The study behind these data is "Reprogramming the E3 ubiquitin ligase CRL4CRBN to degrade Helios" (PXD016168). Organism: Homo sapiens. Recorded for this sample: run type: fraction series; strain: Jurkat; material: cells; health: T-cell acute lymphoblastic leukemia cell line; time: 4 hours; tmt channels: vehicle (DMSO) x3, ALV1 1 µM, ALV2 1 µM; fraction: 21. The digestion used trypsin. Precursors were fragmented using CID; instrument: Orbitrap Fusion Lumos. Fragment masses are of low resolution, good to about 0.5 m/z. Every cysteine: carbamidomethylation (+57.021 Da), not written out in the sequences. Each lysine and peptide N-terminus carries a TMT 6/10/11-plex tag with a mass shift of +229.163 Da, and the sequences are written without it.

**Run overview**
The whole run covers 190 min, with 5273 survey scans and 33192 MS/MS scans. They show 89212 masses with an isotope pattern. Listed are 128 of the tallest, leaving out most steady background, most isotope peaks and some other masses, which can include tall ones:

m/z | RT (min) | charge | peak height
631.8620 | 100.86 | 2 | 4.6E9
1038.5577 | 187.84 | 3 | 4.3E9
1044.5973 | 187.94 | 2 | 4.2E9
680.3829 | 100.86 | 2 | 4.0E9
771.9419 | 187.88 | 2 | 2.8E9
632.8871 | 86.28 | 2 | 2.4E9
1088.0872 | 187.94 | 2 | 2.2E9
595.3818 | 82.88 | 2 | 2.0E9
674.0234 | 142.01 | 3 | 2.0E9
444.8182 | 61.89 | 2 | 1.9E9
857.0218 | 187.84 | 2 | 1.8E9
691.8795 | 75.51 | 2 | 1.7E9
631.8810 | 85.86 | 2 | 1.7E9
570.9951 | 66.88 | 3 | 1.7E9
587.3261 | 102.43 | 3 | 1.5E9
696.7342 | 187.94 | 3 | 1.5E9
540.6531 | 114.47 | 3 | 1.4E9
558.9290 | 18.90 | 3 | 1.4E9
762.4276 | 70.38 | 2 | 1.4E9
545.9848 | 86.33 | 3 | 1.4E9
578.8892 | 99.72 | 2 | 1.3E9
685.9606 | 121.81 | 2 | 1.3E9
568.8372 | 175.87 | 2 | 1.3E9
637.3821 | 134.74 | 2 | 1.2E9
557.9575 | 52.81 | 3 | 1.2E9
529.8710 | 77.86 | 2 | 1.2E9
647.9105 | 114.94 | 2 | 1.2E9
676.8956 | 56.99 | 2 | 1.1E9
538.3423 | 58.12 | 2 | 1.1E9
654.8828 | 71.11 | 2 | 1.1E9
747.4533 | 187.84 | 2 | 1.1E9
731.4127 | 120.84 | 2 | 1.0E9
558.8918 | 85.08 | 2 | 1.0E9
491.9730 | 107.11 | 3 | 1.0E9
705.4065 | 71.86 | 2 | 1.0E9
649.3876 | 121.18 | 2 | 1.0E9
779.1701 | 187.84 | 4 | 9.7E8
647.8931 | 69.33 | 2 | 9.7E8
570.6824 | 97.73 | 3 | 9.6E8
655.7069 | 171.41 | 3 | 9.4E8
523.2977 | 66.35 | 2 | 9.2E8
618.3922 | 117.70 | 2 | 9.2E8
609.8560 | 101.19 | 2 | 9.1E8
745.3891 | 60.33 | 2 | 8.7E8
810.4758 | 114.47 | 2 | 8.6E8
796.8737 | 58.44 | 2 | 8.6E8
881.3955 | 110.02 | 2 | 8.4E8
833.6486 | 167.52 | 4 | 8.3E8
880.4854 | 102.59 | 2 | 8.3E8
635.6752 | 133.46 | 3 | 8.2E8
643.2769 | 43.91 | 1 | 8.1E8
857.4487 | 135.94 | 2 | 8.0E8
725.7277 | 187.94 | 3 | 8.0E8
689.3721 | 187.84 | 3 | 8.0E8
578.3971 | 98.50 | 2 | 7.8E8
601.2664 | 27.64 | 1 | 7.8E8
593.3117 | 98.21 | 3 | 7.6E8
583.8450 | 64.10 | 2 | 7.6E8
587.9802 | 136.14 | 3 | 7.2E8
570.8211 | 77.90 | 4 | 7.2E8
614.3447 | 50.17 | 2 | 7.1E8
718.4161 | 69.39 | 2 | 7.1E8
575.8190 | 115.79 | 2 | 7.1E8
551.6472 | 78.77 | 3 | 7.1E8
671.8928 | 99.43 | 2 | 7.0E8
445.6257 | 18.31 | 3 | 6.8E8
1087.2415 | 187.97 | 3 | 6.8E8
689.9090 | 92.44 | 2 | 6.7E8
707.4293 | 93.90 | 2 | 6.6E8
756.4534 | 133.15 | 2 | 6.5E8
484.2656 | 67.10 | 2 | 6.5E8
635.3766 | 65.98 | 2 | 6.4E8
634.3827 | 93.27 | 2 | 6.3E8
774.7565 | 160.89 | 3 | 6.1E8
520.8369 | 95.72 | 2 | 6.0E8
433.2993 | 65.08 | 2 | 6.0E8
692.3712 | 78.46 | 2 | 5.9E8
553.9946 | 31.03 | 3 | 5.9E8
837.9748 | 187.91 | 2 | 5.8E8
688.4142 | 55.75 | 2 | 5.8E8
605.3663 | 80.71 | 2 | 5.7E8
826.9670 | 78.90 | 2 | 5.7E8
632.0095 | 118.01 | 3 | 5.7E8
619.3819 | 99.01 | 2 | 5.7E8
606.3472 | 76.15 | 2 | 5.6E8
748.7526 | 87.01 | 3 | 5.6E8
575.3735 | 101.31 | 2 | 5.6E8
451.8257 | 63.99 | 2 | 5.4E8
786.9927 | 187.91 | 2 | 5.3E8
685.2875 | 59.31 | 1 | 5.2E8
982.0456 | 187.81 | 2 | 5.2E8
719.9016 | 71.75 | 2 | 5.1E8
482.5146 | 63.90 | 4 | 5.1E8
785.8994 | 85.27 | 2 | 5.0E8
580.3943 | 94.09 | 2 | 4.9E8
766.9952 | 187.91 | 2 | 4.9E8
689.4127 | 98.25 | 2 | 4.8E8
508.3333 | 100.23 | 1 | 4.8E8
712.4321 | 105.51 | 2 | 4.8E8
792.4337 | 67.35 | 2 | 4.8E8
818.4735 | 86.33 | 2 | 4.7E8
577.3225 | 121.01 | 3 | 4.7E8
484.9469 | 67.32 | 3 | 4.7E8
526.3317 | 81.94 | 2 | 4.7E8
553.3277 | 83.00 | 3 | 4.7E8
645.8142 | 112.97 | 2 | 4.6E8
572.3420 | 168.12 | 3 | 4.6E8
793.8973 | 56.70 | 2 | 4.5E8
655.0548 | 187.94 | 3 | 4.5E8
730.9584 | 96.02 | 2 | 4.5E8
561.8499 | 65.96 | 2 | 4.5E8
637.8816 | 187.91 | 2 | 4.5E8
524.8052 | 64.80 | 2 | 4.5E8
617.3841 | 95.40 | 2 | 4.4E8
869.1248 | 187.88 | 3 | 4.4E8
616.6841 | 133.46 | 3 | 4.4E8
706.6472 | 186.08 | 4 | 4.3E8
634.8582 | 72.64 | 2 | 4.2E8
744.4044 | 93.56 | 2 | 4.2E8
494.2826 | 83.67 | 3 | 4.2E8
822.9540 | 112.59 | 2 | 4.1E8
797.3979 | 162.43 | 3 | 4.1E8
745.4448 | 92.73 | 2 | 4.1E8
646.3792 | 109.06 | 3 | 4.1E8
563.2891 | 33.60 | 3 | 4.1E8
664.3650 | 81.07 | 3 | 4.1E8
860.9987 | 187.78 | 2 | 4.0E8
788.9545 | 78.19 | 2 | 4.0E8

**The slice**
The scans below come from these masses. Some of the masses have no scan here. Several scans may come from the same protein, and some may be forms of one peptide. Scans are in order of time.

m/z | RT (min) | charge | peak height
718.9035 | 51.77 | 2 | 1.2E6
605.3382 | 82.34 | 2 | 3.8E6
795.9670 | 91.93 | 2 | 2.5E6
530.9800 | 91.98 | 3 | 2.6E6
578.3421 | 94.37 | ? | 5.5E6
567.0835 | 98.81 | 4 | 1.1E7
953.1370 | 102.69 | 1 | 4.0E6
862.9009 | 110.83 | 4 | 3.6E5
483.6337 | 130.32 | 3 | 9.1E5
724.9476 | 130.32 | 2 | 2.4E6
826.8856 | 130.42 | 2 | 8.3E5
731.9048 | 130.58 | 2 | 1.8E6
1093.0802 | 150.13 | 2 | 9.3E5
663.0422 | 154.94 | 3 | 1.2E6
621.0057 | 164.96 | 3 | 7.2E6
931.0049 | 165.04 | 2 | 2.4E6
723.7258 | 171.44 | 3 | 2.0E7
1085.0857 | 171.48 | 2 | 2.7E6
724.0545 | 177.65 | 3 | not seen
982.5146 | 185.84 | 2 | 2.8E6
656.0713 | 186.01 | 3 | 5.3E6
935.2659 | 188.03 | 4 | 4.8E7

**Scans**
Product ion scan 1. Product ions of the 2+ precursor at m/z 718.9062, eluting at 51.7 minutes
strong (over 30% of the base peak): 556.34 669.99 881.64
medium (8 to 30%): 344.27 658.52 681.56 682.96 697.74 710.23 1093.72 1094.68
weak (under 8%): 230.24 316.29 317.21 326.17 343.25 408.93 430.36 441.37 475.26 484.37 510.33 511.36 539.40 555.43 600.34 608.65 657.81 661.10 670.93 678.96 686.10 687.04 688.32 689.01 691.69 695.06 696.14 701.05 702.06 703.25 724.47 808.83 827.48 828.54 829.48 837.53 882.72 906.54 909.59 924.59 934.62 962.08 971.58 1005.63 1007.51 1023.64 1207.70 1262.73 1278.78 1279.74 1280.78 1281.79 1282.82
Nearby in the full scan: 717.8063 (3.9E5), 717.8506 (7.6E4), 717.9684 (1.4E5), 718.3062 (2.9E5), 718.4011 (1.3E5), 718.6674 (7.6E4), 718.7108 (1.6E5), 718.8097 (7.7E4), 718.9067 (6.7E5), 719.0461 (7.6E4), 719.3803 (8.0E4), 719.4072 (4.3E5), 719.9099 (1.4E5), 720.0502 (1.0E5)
Proposed peptide: NPDPAISVAPAR
Confidence in the match: secure, 99%
From: Zinc finger protein 688 (ZNF688, P0C7X2)
Fragment annotation:
316.29  a1+
326.17  y3-NH3+
343.25  y3+
344.27  b1+
556.34  b3+
600.34  y6+
710.23  p-H2O++
724.47  b5+
837.53  b6+
881.64  y9+
882.72  y9+ 13C
906.54  b7-H2O+
924.59  b7+
1005.63  b8-H2O+
1023.64  b8+
1093.72  y11+
1094.68  b9+
1262.73  b11+

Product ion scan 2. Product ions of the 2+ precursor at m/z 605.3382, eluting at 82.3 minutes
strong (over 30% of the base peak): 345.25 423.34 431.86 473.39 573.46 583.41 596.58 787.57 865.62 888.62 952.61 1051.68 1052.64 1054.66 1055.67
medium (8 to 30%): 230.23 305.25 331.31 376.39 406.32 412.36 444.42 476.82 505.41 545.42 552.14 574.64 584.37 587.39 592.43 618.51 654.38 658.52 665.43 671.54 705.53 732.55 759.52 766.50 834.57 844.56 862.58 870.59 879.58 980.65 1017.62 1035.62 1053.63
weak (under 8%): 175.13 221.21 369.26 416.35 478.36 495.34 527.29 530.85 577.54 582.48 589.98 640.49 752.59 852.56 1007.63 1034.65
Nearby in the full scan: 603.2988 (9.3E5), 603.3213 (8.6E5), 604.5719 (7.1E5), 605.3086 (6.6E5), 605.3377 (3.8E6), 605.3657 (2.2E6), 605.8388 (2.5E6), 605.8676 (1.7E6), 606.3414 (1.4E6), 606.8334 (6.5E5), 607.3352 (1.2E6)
Proposed peptide: DVTLETFR
Confidence in the match: secure, 99%
From: Zinc finger protein 101 (ZNF101, Q8IZC7)
Fragment annotation:
175.13  y1+
305.25  y2-NH3+
345.25  b1+
406.32  y3-NH3+
416.35  a2+
423.34  y3+
444.42  b2+
527.29  b3-H2O+
545.42  b3+
596.58  p-H2O++
640.49  b4-H2O+
658.52  b4+
665.43  y5+
759.52  a5+
766.50  y6+
787.57  b5+
865.62  y7+
870.59  b6-H2O+
888.62  b6+
1007.63  a7+
1017.62  b7-H2O+
1035.62  b7+

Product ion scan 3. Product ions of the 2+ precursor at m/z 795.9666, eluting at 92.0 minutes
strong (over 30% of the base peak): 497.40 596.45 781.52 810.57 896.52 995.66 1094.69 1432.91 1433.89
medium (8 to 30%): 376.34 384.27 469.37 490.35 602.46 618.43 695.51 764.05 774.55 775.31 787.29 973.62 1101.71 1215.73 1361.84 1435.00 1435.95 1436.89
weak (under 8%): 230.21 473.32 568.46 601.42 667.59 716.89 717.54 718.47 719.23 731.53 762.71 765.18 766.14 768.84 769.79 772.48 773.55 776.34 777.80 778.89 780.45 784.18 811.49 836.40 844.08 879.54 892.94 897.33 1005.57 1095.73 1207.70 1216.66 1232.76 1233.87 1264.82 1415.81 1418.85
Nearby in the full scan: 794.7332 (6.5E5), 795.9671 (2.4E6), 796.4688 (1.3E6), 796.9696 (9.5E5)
Proposed peptide: PGIVVDYQNK
Confidence in the match: secure, 99%
From: DBIRD complex subunit ZNF326 (ZNF326, Q5BKZ1)
Fragment annotation:
376.34  y1+
384.27  b2+
469.37  a3+
473.32  y2-NH3+
490.35  y2+
497.40  b3+
568.46  a4+
596.45  b4+
601.42  y3-NH3+
618.43  y3+
667.59  a5+
695.51  b5+
781.52  y4+
787.29  p-H2O++
810.57  b6+
811.49  b6+ 13C
879.54  y5-NH3+
896.52  y5+
897.33  y5+ 13C
973.62  b7+
995.66  y6+
1094.69  y7+
1095.73  y7+ 13C
1101.71  b8+
1207.70  y8+
1215.73  b9+
1216.66  b9+ 13C
1264.82  y9+

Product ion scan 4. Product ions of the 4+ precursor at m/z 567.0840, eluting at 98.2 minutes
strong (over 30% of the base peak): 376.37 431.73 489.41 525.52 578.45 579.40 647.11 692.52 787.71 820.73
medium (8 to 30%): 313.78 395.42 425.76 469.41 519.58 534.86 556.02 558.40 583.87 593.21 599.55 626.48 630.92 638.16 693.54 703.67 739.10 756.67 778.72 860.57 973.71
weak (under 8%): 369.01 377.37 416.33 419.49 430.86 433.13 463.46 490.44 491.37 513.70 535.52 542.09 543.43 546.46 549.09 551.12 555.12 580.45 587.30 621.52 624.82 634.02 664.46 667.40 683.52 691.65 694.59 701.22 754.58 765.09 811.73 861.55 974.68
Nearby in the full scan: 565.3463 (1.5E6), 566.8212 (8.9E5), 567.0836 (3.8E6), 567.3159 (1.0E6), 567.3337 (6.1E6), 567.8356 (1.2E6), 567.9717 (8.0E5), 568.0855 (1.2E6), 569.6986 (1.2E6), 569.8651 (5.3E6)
Proposed peptide: SVYIPALHSSVQQHLK
Confidence in the match: secure, 99%
From: DBIRD complex subunit ZNF326 (ZNF326, Q5BKZ1)
Fragment annotation:
313.78  y3++
376.37  y1+
377.37  y1+ 13C
395.42  b5++
416.33  b2+
431.73  y9+++
469.41  y10+++
489.41  y2+
490.44  y2+ 13C
525.52  y12+++
534.86  y7++
556.02  b8++
578.45  y8++
593.21  b14+++
599.55  b9++
626.48  y3+
630.92  b15+++
638.16  y9-H2O++
647.11  y9++
664.46  a4+
692.52  b4+ or b11++
703.67  y10++
739.10  y11++
754.58  y4+
756.67  b12++
778.72  y12-H2O++
787.71  y12++
820.73  b13++
860.57  b6+
861.55  b6+ 13C
973.71  b7+
974.68  b7+ 13C

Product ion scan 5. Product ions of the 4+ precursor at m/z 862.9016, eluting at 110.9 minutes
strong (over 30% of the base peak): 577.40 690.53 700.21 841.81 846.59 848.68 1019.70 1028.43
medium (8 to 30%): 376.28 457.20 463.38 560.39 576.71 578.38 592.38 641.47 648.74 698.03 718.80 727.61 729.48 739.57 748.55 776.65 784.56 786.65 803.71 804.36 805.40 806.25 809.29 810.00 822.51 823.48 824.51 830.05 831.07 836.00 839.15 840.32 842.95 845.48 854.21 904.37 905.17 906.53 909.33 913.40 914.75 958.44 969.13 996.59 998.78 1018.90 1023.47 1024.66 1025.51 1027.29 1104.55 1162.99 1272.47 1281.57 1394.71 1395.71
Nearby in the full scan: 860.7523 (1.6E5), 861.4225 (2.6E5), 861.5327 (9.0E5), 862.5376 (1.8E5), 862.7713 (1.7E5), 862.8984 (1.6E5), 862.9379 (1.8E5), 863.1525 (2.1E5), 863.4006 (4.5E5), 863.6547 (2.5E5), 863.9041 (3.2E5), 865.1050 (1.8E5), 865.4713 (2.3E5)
Proposed peptide: GESAS(ph)PANEEITEEQNGTANGFSEINSK
Confidence in the match: favoured, 80%
Other possibilities: GES(ph)ASPANEEITEEQNGTANGFSEINSK (outside chance, 15%)
Localization is not certain.
From: Polycomb protein SUZ12 (SUZ12, Q15022)
Fragment annotation, assuming the first:
376.28  y1+
463.38  y2+
560.39  y3-NH3+
577.40  y3+
578.38  y3+ 13C
690.53  y4+
727.61  y12++
784.56  y13++
848.68  y14++
906.53  y6+
998.78  b16++
1023.47  b8+
1028.43  y17++ or b18-H3PO4++
1281.57  b10+
1394.71  b11+
1395.71  b11+ 13C

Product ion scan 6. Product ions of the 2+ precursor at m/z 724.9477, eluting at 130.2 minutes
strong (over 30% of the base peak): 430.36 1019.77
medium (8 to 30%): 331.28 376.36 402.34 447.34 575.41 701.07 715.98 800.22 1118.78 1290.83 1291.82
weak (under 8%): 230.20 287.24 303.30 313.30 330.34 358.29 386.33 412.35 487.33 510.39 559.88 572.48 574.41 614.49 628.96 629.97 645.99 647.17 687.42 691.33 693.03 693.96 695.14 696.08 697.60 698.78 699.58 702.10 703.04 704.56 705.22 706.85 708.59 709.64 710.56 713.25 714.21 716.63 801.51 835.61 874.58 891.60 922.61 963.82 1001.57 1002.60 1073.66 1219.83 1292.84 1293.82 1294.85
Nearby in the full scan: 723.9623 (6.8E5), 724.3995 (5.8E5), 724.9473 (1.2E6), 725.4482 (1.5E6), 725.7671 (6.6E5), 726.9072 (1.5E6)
Proposed peptide: TVPSLFQAK
Confidence in the match: secure, 99%
From: E3 ubiquitin-protein ligase TRAIP (TRAIP, Q9BWF2)
Fragment annotation:
303.30  a1+
331.28  b1+
358.29  y1-H2O+
376.36  y1+
402.34  a2+
412.35  b2-H2O+
430.36  b2+
447.34  y2+
559.88  y8++
575.41  y3+
614.49  b4+
699.58  a5+
704.56  y4-H2O+
709.64  b5-H2O+
715.98  p-H2O++
835.61  y5+
874.58  b6+
922.61  y6+
1001.57  y7-H2O+
1019.77  y7+
1073.66  b8+
1118.78  y8+

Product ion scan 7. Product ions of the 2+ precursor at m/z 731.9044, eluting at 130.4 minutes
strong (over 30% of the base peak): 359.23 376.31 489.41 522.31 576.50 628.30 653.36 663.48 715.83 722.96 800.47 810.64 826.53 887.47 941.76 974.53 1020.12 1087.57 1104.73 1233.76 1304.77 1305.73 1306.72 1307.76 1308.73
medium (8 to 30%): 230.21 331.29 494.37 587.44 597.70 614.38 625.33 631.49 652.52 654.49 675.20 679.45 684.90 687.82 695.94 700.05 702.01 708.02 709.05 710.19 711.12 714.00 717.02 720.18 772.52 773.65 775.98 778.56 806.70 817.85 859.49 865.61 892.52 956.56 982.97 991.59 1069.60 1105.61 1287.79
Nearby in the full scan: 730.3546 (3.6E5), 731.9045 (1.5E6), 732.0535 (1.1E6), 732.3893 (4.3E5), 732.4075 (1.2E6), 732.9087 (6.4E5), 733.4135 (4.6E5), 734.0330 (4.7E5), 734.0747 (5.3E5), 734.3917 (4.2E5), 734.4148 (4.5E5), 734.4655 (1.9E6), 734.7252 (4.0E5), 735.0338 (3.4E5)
Proposed peptide: Q(deam)YMFSSLK
Confidence in the match: secure, 99%
From: X-ray repair cross-complementing protein 5 (XRCC5, P13010)
Fragment annotation:
331.29  a1+
359.23  b1+
376.31  y1+
489.41  y2+
494.37  a2+
522.31  b2+
576.50  y3+
625.33  a3+
653.36  b3+
654.49  b3+ 13C
663.48  y4+
722.96  p-H2O++
800.47  b4+
810.64  y5+
859.49  a5+
887.47  b5+
941.76  y6+
956.56  b6-H2O+
974.53  b6+
1069.60  b7-H2O+
1087.57  b7+
1104.73  y7+
1105.61  y7+ 13C

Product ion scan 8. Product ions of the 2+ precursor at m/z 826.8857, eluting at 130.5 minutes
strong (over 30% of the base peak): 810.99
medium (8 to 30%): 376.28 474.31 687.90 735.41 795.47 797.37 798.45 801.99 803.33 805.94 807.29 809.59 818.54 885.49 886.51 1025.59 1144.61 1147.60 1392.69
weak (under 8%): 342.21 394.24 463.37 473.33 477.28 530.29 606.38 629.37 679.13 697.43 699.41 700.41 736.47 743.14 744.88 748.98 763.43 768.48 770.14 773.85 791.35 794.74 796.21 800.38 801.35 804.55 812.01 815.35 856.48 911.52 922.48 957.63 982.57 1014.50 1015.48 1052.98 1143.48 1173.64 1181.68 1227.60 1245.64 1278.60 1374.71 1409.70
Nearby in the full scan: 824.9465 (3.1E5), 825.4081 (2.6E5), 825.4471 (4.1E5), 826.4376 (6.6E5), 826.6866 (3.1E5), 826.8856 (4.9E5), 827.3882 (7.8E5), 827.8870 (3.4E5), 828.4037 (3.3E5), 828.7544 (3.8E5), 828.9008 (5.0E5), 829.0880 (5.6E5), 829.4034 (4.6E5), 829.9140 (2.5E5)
Proposed peptide: unassigned

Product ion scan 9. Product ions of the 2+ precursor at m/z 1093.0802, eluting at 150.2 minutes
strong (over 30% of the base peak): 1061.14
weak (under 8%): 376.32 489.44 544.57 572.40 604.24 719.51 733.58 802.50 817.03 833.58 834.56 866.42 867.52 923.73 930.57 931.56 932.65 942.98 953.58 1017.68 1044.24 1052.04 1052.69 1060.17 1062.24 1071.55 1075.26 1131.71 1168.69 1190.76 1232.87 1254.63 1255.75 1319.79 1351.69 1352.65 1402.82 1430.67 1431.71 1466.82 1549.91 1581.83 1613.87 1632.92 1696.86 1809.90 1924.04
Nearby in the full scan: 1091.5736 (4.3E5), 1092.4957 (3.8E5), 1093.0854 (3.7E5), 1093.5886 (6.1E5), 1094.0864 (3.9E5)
Proposed peptide: ATGLFM(ox)STNGNLEDLK
Confidence in the match: secure, 99%
From: Beta/gamma crystallin domain-containing protein 1 (CRYBG1, Q9Y4K1)
Fragment annotation:
376.32  y1+
489.44  y2+
572.40  b4+
719.51  b5+
866.42  b6+
867.52  b6+ 13C
953.58  b7+
1017.68  y7+
1168.69  b9+
1319.79  y10+
1581.83  b13+
1696.86  b14+
1809.90  b15+

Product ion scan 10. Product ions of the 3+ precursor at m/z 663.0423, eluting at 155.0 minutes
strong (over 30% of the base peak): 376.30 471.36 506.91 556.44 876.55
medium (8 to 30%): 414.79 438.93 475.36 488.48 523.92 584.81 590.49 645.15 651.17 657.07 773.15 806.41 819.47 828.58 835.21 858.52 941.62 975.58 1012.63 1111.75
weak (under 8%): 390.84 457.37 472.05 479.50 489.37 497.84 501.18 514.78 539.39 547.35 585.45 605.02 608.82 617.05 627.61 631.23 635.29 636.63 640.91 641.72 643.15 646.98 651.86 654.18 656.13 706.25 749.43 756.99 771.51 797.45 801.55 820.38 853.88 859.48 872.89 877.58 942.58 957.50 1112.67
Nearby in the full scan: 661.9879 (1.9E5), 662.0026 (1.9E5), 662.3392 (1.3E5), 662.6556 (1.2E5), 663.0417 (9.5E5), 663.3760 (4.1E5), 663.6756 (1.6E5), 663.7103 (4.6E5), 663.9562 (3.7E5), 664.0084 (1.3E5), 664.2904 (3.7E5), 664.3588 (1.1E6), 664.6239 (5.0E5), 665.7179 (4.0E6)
Proposed peptide: DLAEIGIAVGNN(deam)DVK
Confidence in the match: probable, 85%
Other possibilities: DLAEIGIAVGN(deam)NDVK (outside chance, 15%)
Localization is not certain.
From: Kinesin-1 heavy chain (KIF5B, P33176)
Fragment annotation, assuming the first:
376.30  y1+
414.79  b6++
438.93  y6++
457.37  y2-H2O+
471.36  b7++
475.36  y2+
488.48  y7++
506.91  b8++
523.92  y8++
556.44  b9++
584.81  b10++
590.49  y3+
771.51  b5+
801.55  y5-H2O+
806.41  b14++
819.47  y5+
820.38  y5+ 13C
828.58  b6+
858.52  y6-H2O+
876.55  y6+
877.58  y6+ 13C
941.62  b7+
942.58  b7+ 13C
975.58  y7+
1012.63  b8+
1111.75  b9+
1112.67  b9+ 13C

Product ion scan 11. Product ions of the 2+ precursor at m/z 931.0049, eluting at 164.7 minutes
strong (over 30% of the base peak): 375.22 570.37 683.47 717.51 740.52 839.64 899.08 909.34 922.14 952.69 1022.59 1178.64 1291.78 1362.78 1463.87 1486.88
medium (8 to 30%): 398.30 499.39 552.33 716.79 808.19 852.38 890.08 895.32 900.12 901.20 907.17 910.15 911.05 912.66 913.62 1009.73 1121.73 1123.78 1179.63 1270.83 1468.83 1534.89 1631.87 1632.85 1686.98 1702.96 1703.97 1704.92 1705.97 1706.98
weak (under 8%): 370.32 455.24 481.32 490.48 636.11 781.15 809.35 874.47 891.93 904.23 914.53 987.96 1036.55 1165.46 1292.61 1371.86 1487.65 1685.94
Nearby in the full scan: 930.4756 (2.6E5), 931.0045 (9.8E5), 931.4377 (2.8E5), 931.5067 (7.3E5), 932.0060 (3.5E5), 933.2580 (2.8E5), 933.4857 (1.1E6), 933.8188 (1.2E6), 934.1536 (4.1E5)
Proposed peptide: PATAIGVIGNFTDAER
Confidence in the match: secure, 99%
From: Kinesin-1 heavy chain (KIF5B, P33176)
Fragment annotation:
370.32  a2+
375.22  y3+
398.30  b2+
455.24  y8++
481.32  b3-H2O+
490.48  y4+
499.39  b3+
552.33  b4-H2O+ or y10-H2O++
570.37  b4+
683.47  b5+
740.52  b6+
839.64  b7+
852.38  y7+
909.34  y8+
910.15  y8+ 13C
922.14  p-H2O++
952.69  b8+
1009.73  b9+
1022.59  y9+
1121.73  y10+
1123.78  b10+
1178.64  y11+
1179.63  y11+ 13C
1270.83  b11+
1291.78  y12+
1292.61  y12+ 13C
1362.78  y13+
1371.86  b12+
1463.87  y14+
1468.83  b13-H2O+
1486.88  b13+
1534.89  y15+
1686.98  b15+

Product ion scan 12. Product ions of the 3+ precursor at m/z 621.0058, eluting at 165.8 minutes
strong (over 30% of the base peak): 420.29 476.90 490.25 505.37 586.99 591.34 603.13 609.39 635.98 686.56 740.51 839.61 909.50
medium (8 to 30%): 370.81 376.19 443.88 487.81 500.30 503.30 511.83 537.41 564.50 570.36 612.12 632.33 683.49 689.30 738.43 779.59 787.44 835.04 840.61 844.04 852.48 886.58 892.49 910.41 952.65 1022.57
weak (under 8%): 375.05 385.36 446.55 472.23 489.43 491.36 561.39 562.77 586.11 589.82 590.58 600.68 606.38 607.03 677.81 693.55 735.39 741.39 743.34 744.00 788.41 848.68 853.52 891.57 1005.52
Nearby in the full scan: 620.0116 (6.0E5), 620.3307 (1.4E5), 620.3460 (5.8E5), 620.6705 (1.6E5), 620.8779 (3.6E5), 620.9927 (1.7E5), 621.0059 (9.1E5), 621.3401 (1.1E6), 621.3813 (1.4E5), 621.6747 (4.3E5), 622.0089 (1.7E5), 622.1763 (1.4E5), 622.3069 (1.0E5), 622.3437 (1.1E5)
Same neutral mass as scan 11, at another charge. Shared peaks include scan 11's b5+, b6+, b7+, b8+, y4+, y7+, y8+ and y9+.
Proposed peptide: PATAIGVIGNFTDAER
Confidence in the match: secure, 99%
From: Kinesin-1 heavy chain (KIF5B, P33176)
Fragment annotation:
472.23  y4-H2O+
476.90  b8++
490.25  y4+
491.36  y4+ 13C
505.37  b9++
511.83  y9++
561.39  y10++
570.36  b4+
589.82  y11++
591.34  y5+
635.98  b11++
683.49  b5+
686.56  b12++
738.43  y6+
740.51  b6+
741.39  b6+ 13C
744.00  b13++
779.59  b14++
835.04  b15-H2O++
839.61  b7+
840.61  b7+ 13C
844.04  b15++
852.48  y7+
853.52  y7+ 13C
892.49  y8-NH3+
909.50  y8+
910.41  y8+ 13C
952.65  b8+
1005.52  y9-NH3+
1022.57  y9+

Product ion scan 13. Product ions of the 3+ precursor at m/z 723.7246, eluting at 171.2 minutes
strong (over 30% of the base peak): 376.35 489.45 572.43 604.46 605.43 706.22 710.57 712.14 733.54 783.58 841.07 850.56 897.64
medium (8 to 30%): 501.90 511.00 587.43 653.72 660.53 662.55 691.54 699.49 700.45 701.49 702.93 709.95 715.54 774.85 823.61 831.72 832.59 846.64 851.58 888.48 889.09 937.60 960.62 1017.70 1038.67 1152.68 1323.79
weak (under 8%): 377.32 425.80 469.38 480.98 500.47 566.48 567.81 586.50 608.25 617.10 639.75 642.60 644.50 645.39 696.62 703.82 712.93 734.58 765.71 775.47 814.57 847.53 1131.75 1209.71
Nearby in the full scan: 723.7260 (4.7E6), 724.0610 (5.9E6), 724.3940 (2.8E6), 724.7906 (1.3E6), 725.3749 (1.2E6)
Against scan 9, this peptide measures about 15.99 Da lighter. Shared peaks include that scan's b4+, y1+, y2+ and y7+. Shifted by that mass: scan 9's b6+ to 850.56, b7+ to 937.60, b9+ to 1152.68.
Proposed peptide: ATGLFMSTNGNLEDLK
Confidence in the match: secure, 99%
From: Beta/gamma crystallin domain-containing protein 1 (CRYBG1, Q9Y4K1)
Fragment annotation:
376.35  y1+
377.32  y1+ 13C
469.38  b7++
480.98  y6++
489.45  y2+
511.00  b8-H2O++
566.48  y8++
567.81  b9-H2O++
572.43  b4+
586.50  y3-H2O+
587.43  y3-NH3+
604.46  y3+
617.10  y9++
660.53  y10++
662.55  b11++
691.54  a5+
701.49  b5-H2O+
709.95  b12-H2O++
715.54  y4-H2O+
733.54  y4+
734.58  y4+ 13C
783.58  b13++
832.59  b6-H2O+
841.07  b14++
846.64  y5+
847.53  y5+ 13C
850.56  b6+
851.58  b6+ 13C
888.48  b15-H2O++
897.64  b15++
937.60  b7+
960.62  y6+
1017.70  y7+
1038.67  b8+
1131.75  y8+
1152.68  b9+
1209.71  b10+
1323.79  b11+

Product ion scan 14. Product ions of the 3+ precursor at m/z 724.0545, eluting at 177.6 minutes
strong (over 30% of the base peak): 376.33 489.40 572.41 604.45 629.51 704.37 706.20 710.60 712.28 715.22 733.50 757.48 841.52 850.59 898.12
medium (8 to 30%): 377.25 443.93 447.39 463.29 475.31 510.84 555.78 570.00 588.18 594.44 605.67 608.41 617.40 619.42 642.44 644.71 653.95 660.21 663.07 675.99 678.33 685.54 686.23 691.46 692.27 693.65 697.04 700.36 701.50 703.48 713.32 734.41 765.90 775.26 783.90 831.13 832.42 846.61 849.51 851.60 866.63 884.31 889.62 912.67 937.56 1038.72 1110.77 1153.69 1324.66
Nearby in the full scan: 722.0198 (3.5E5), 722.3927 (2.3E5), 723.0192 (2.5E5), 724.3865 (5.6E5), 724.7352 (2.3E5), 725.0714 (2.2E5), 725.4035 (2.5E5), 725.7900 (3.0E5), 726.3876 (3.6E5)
Compared with scan 13, the neutral mass is about 0.99 Da heavier. The peaks in common include scan 13's b14++, b15++, y1+, y2+, y3+, y4+, y5+ and y9++.
Proposed peptide: ATGLFMSTN(deam)GNLEDLK
Confidence in the match: probable, 95%
From: Beta/gamma crystallin domain-containing protein 1 (CRYBG1, Q9Y4K1)
Fragment annotation:
376.33  y1+
377.25  y1+ 13C
489.40  y2+
510.84  b8-H2O++
572.41  b4+
604.45  y3+
617.40  y9++
653.95  b11-H2O++
663.07  b11++
691.46  a5+
701.50  b5-H2O+
710.60  b12-H2O++
733.50  y4+
734.41  y4+ 13C
783.90  b13++
832.42  b14-H2O++ or b6-H2O+
841.52  b14++
846.61  y5+
850.59  b6+
851.60  b6+ 13C
898.12  b15++
937.56  b7+
1038.72  b8+
1153.69  b9+
1324.66  b11+

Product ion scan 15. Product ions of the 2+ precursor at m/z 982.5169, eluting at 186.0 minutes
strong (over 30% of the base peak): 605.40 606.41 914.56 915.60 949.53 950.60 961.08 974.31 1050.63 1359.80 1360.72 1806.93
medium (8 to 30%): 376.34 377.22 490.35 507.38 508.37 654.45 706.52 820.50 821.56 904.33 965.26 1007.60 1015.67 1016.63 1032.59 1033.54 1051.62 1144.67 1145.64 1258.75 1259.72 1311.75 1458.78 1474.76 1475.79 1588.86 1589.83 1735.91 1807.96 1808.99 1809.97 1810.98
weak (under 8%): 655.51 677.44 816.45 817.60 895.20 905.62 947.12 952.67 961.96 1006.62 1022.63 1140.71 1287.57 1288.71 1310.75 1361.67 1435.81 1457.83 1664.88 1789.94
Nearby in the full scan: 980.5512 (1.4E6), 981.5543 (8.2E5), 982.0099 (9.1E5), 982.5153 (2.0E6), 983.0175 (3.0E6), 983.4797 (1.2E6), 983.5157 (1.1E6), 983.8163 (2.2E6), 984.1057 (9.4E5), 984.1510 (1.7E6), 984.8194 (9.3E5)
Proposed peptide: FLDTNETPYFMK
Confidence in the match: secure, 99%
From: X-ray repair cross-complementing protein 5 (XRCC5, P13010)
Fragment annotation:
376.34  y1+
377.22  b1+
490.35  b2+
507.38  y2+
605.40  b3+
606.41  b3+ 13C
654.45  y3+
655.51  y3+ 13C
706.52  b4+
820.50  b5+
914.56  y5+
949.53  b6+
1015.67  y6+
1022.63  a7+
1032.59  b7-H2O+
1033.54  b7-NH3+
1050.63  b7+
1144.67  y7+
1258.75  y8+
1310.75  b9+
1359.80  y9+
1474.76  y10+
1588.86  b11+
1589.83  b11+ 13C

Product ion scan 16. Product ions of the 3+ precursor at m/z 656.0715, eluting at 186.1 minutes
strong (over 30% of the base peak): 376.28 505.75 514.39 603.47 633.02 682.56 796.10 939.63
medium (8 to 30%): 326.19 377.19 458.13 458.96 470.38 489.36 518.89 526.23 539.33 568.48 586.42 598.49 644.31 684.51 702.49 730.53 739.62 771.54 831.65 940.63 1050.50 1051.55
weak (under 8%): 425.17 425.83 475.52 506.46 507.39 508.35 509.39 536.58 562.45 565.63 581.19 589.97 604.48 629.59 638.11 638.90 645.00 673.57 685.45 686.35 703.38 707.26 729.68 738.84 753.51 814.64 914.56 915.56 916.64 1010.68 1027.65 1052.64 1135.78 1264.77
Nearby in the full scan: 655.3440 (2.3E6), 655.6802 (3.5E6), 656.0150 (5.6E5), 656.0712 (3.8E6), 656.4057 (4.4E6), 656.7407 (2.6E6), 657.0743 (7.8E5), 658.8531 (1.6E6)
Proposed peptide: LVLESPAPVEVNLK
Confidence in the match: secure, 99%
From: E3 ubiquitin-protein ligase TRAIP (TRAIP, Q9BWF2)
Fragment annotation:
376.28  y1+
377.19  y1+ 13C
470.38  b7++
489.36  y2+
514.39  y7++
518.89  b8++
568.48  b9++
586.42  y3-NH3+
598.49  y9++
603.47  y3+
604.48  y3+ 13C
633.02  b10++
673.57  b11-H2O++
682.56  b11++
684.51  b4+
702.49  y4+
703.38  y4+ 13C
730.53  b12-H2O++
739.62  b12++
753.51  b5-H2O+
771.54  b5+
796.10  b13++
831.65  y5+
939.63  b7+
940.63  b7+ 13C
1010.68  y7-NH3+
1027.65  y7+
1135.78  b9+
1264.77  b10+

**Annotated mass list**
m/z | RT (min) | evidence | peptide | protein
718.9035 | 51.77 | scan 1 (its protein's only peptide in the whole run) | NPDPAISVAPAR | ZNF688 (rests on one peptide)
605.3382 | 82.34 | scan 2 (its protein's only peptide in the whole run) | DVTLETFR | ZNF101 (rests on one peptide)
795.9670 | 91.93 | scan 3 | PGIVVDYQNK | ZNF326
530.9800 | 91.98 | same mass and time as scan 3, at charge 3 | PGIVVDYQNK | ZNF326
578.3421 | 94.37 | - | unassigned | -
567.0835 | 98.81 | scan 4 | SVYIPALHSSVQQHLK | ZNF326
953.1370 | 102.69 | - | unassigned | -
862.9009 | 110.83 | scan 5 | GESAS(ph)PANEEITEEQNGTANGFSEINSK (site uncertain) | SUZ12
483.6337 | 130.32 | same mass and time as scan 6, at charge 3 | TVPSLFQAK | TRAIP
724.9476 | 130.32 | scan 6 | TVPSLFQAK | TRAIP
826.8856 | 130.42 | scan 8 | unassigned | -
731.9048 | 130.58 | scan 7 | Q(deam)YMFSSLK | XRCC5
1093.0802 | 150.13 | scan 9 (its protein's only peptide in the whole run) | ATGLFM(ox)STNGNLEDLK | CRYBG1 (rests on one peptide)
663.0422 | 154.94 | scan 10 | DLAEIGIAVGNN(deam)DVK (site uncertain) | KIF5B
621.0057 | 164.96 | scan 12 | PATAIGVIGNFTDAER | KIF5B
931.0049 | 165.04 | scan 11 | PATAIGVIGNFTDAER | KIF5B
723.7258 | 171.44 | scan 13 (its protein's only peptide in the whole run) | ATGLFMSTNGNLEDLK | CRYBG1 (rests on one peptide)
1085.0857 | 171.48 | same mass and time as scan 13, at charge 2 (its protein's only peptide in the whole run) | ATGLFMSTNGNLEDLK | CRYBG1 (rests on one peptide)
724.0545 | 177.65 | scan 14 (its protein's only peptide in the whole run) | ATGLFMSTN(deam)GNLEDLK | CRYBG1 (rests on one peptide)
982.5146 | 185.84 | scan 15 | FLDTNETPYFMK | XRCC5
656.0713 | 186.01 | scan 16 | LVLESPAPVEVNLK | TRAIP
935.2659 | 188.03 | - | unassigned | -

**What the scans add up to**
- Scans 3 and 4: 2 peptides of DBIRD complex subunit ZNF326 (ZNF326, Q5BKZ1). These scans cover residues 216-225 and 411-426 of its 582 residues.
- Scans 6 and 16: 2 peptides of E3 ubiquitin-protein ligase TRAIP (TRAIP, Q9BWF2). These scans cover residues 291-304 and 454-462 of its 469 residues.
- Scans 7 and 15: 2 peptides of X-ray repair cross-complementing protein 5 (XRCC5, P13010). These scans cover residues 432-439 and 623-634 of its 732 residues.
- Scans 10, 11 and 12: 2 peptides of Kinesin-1 heavy chain (KIF5B, P33176). These scans cover residues 403-418 and 561-575 of its 963 residues.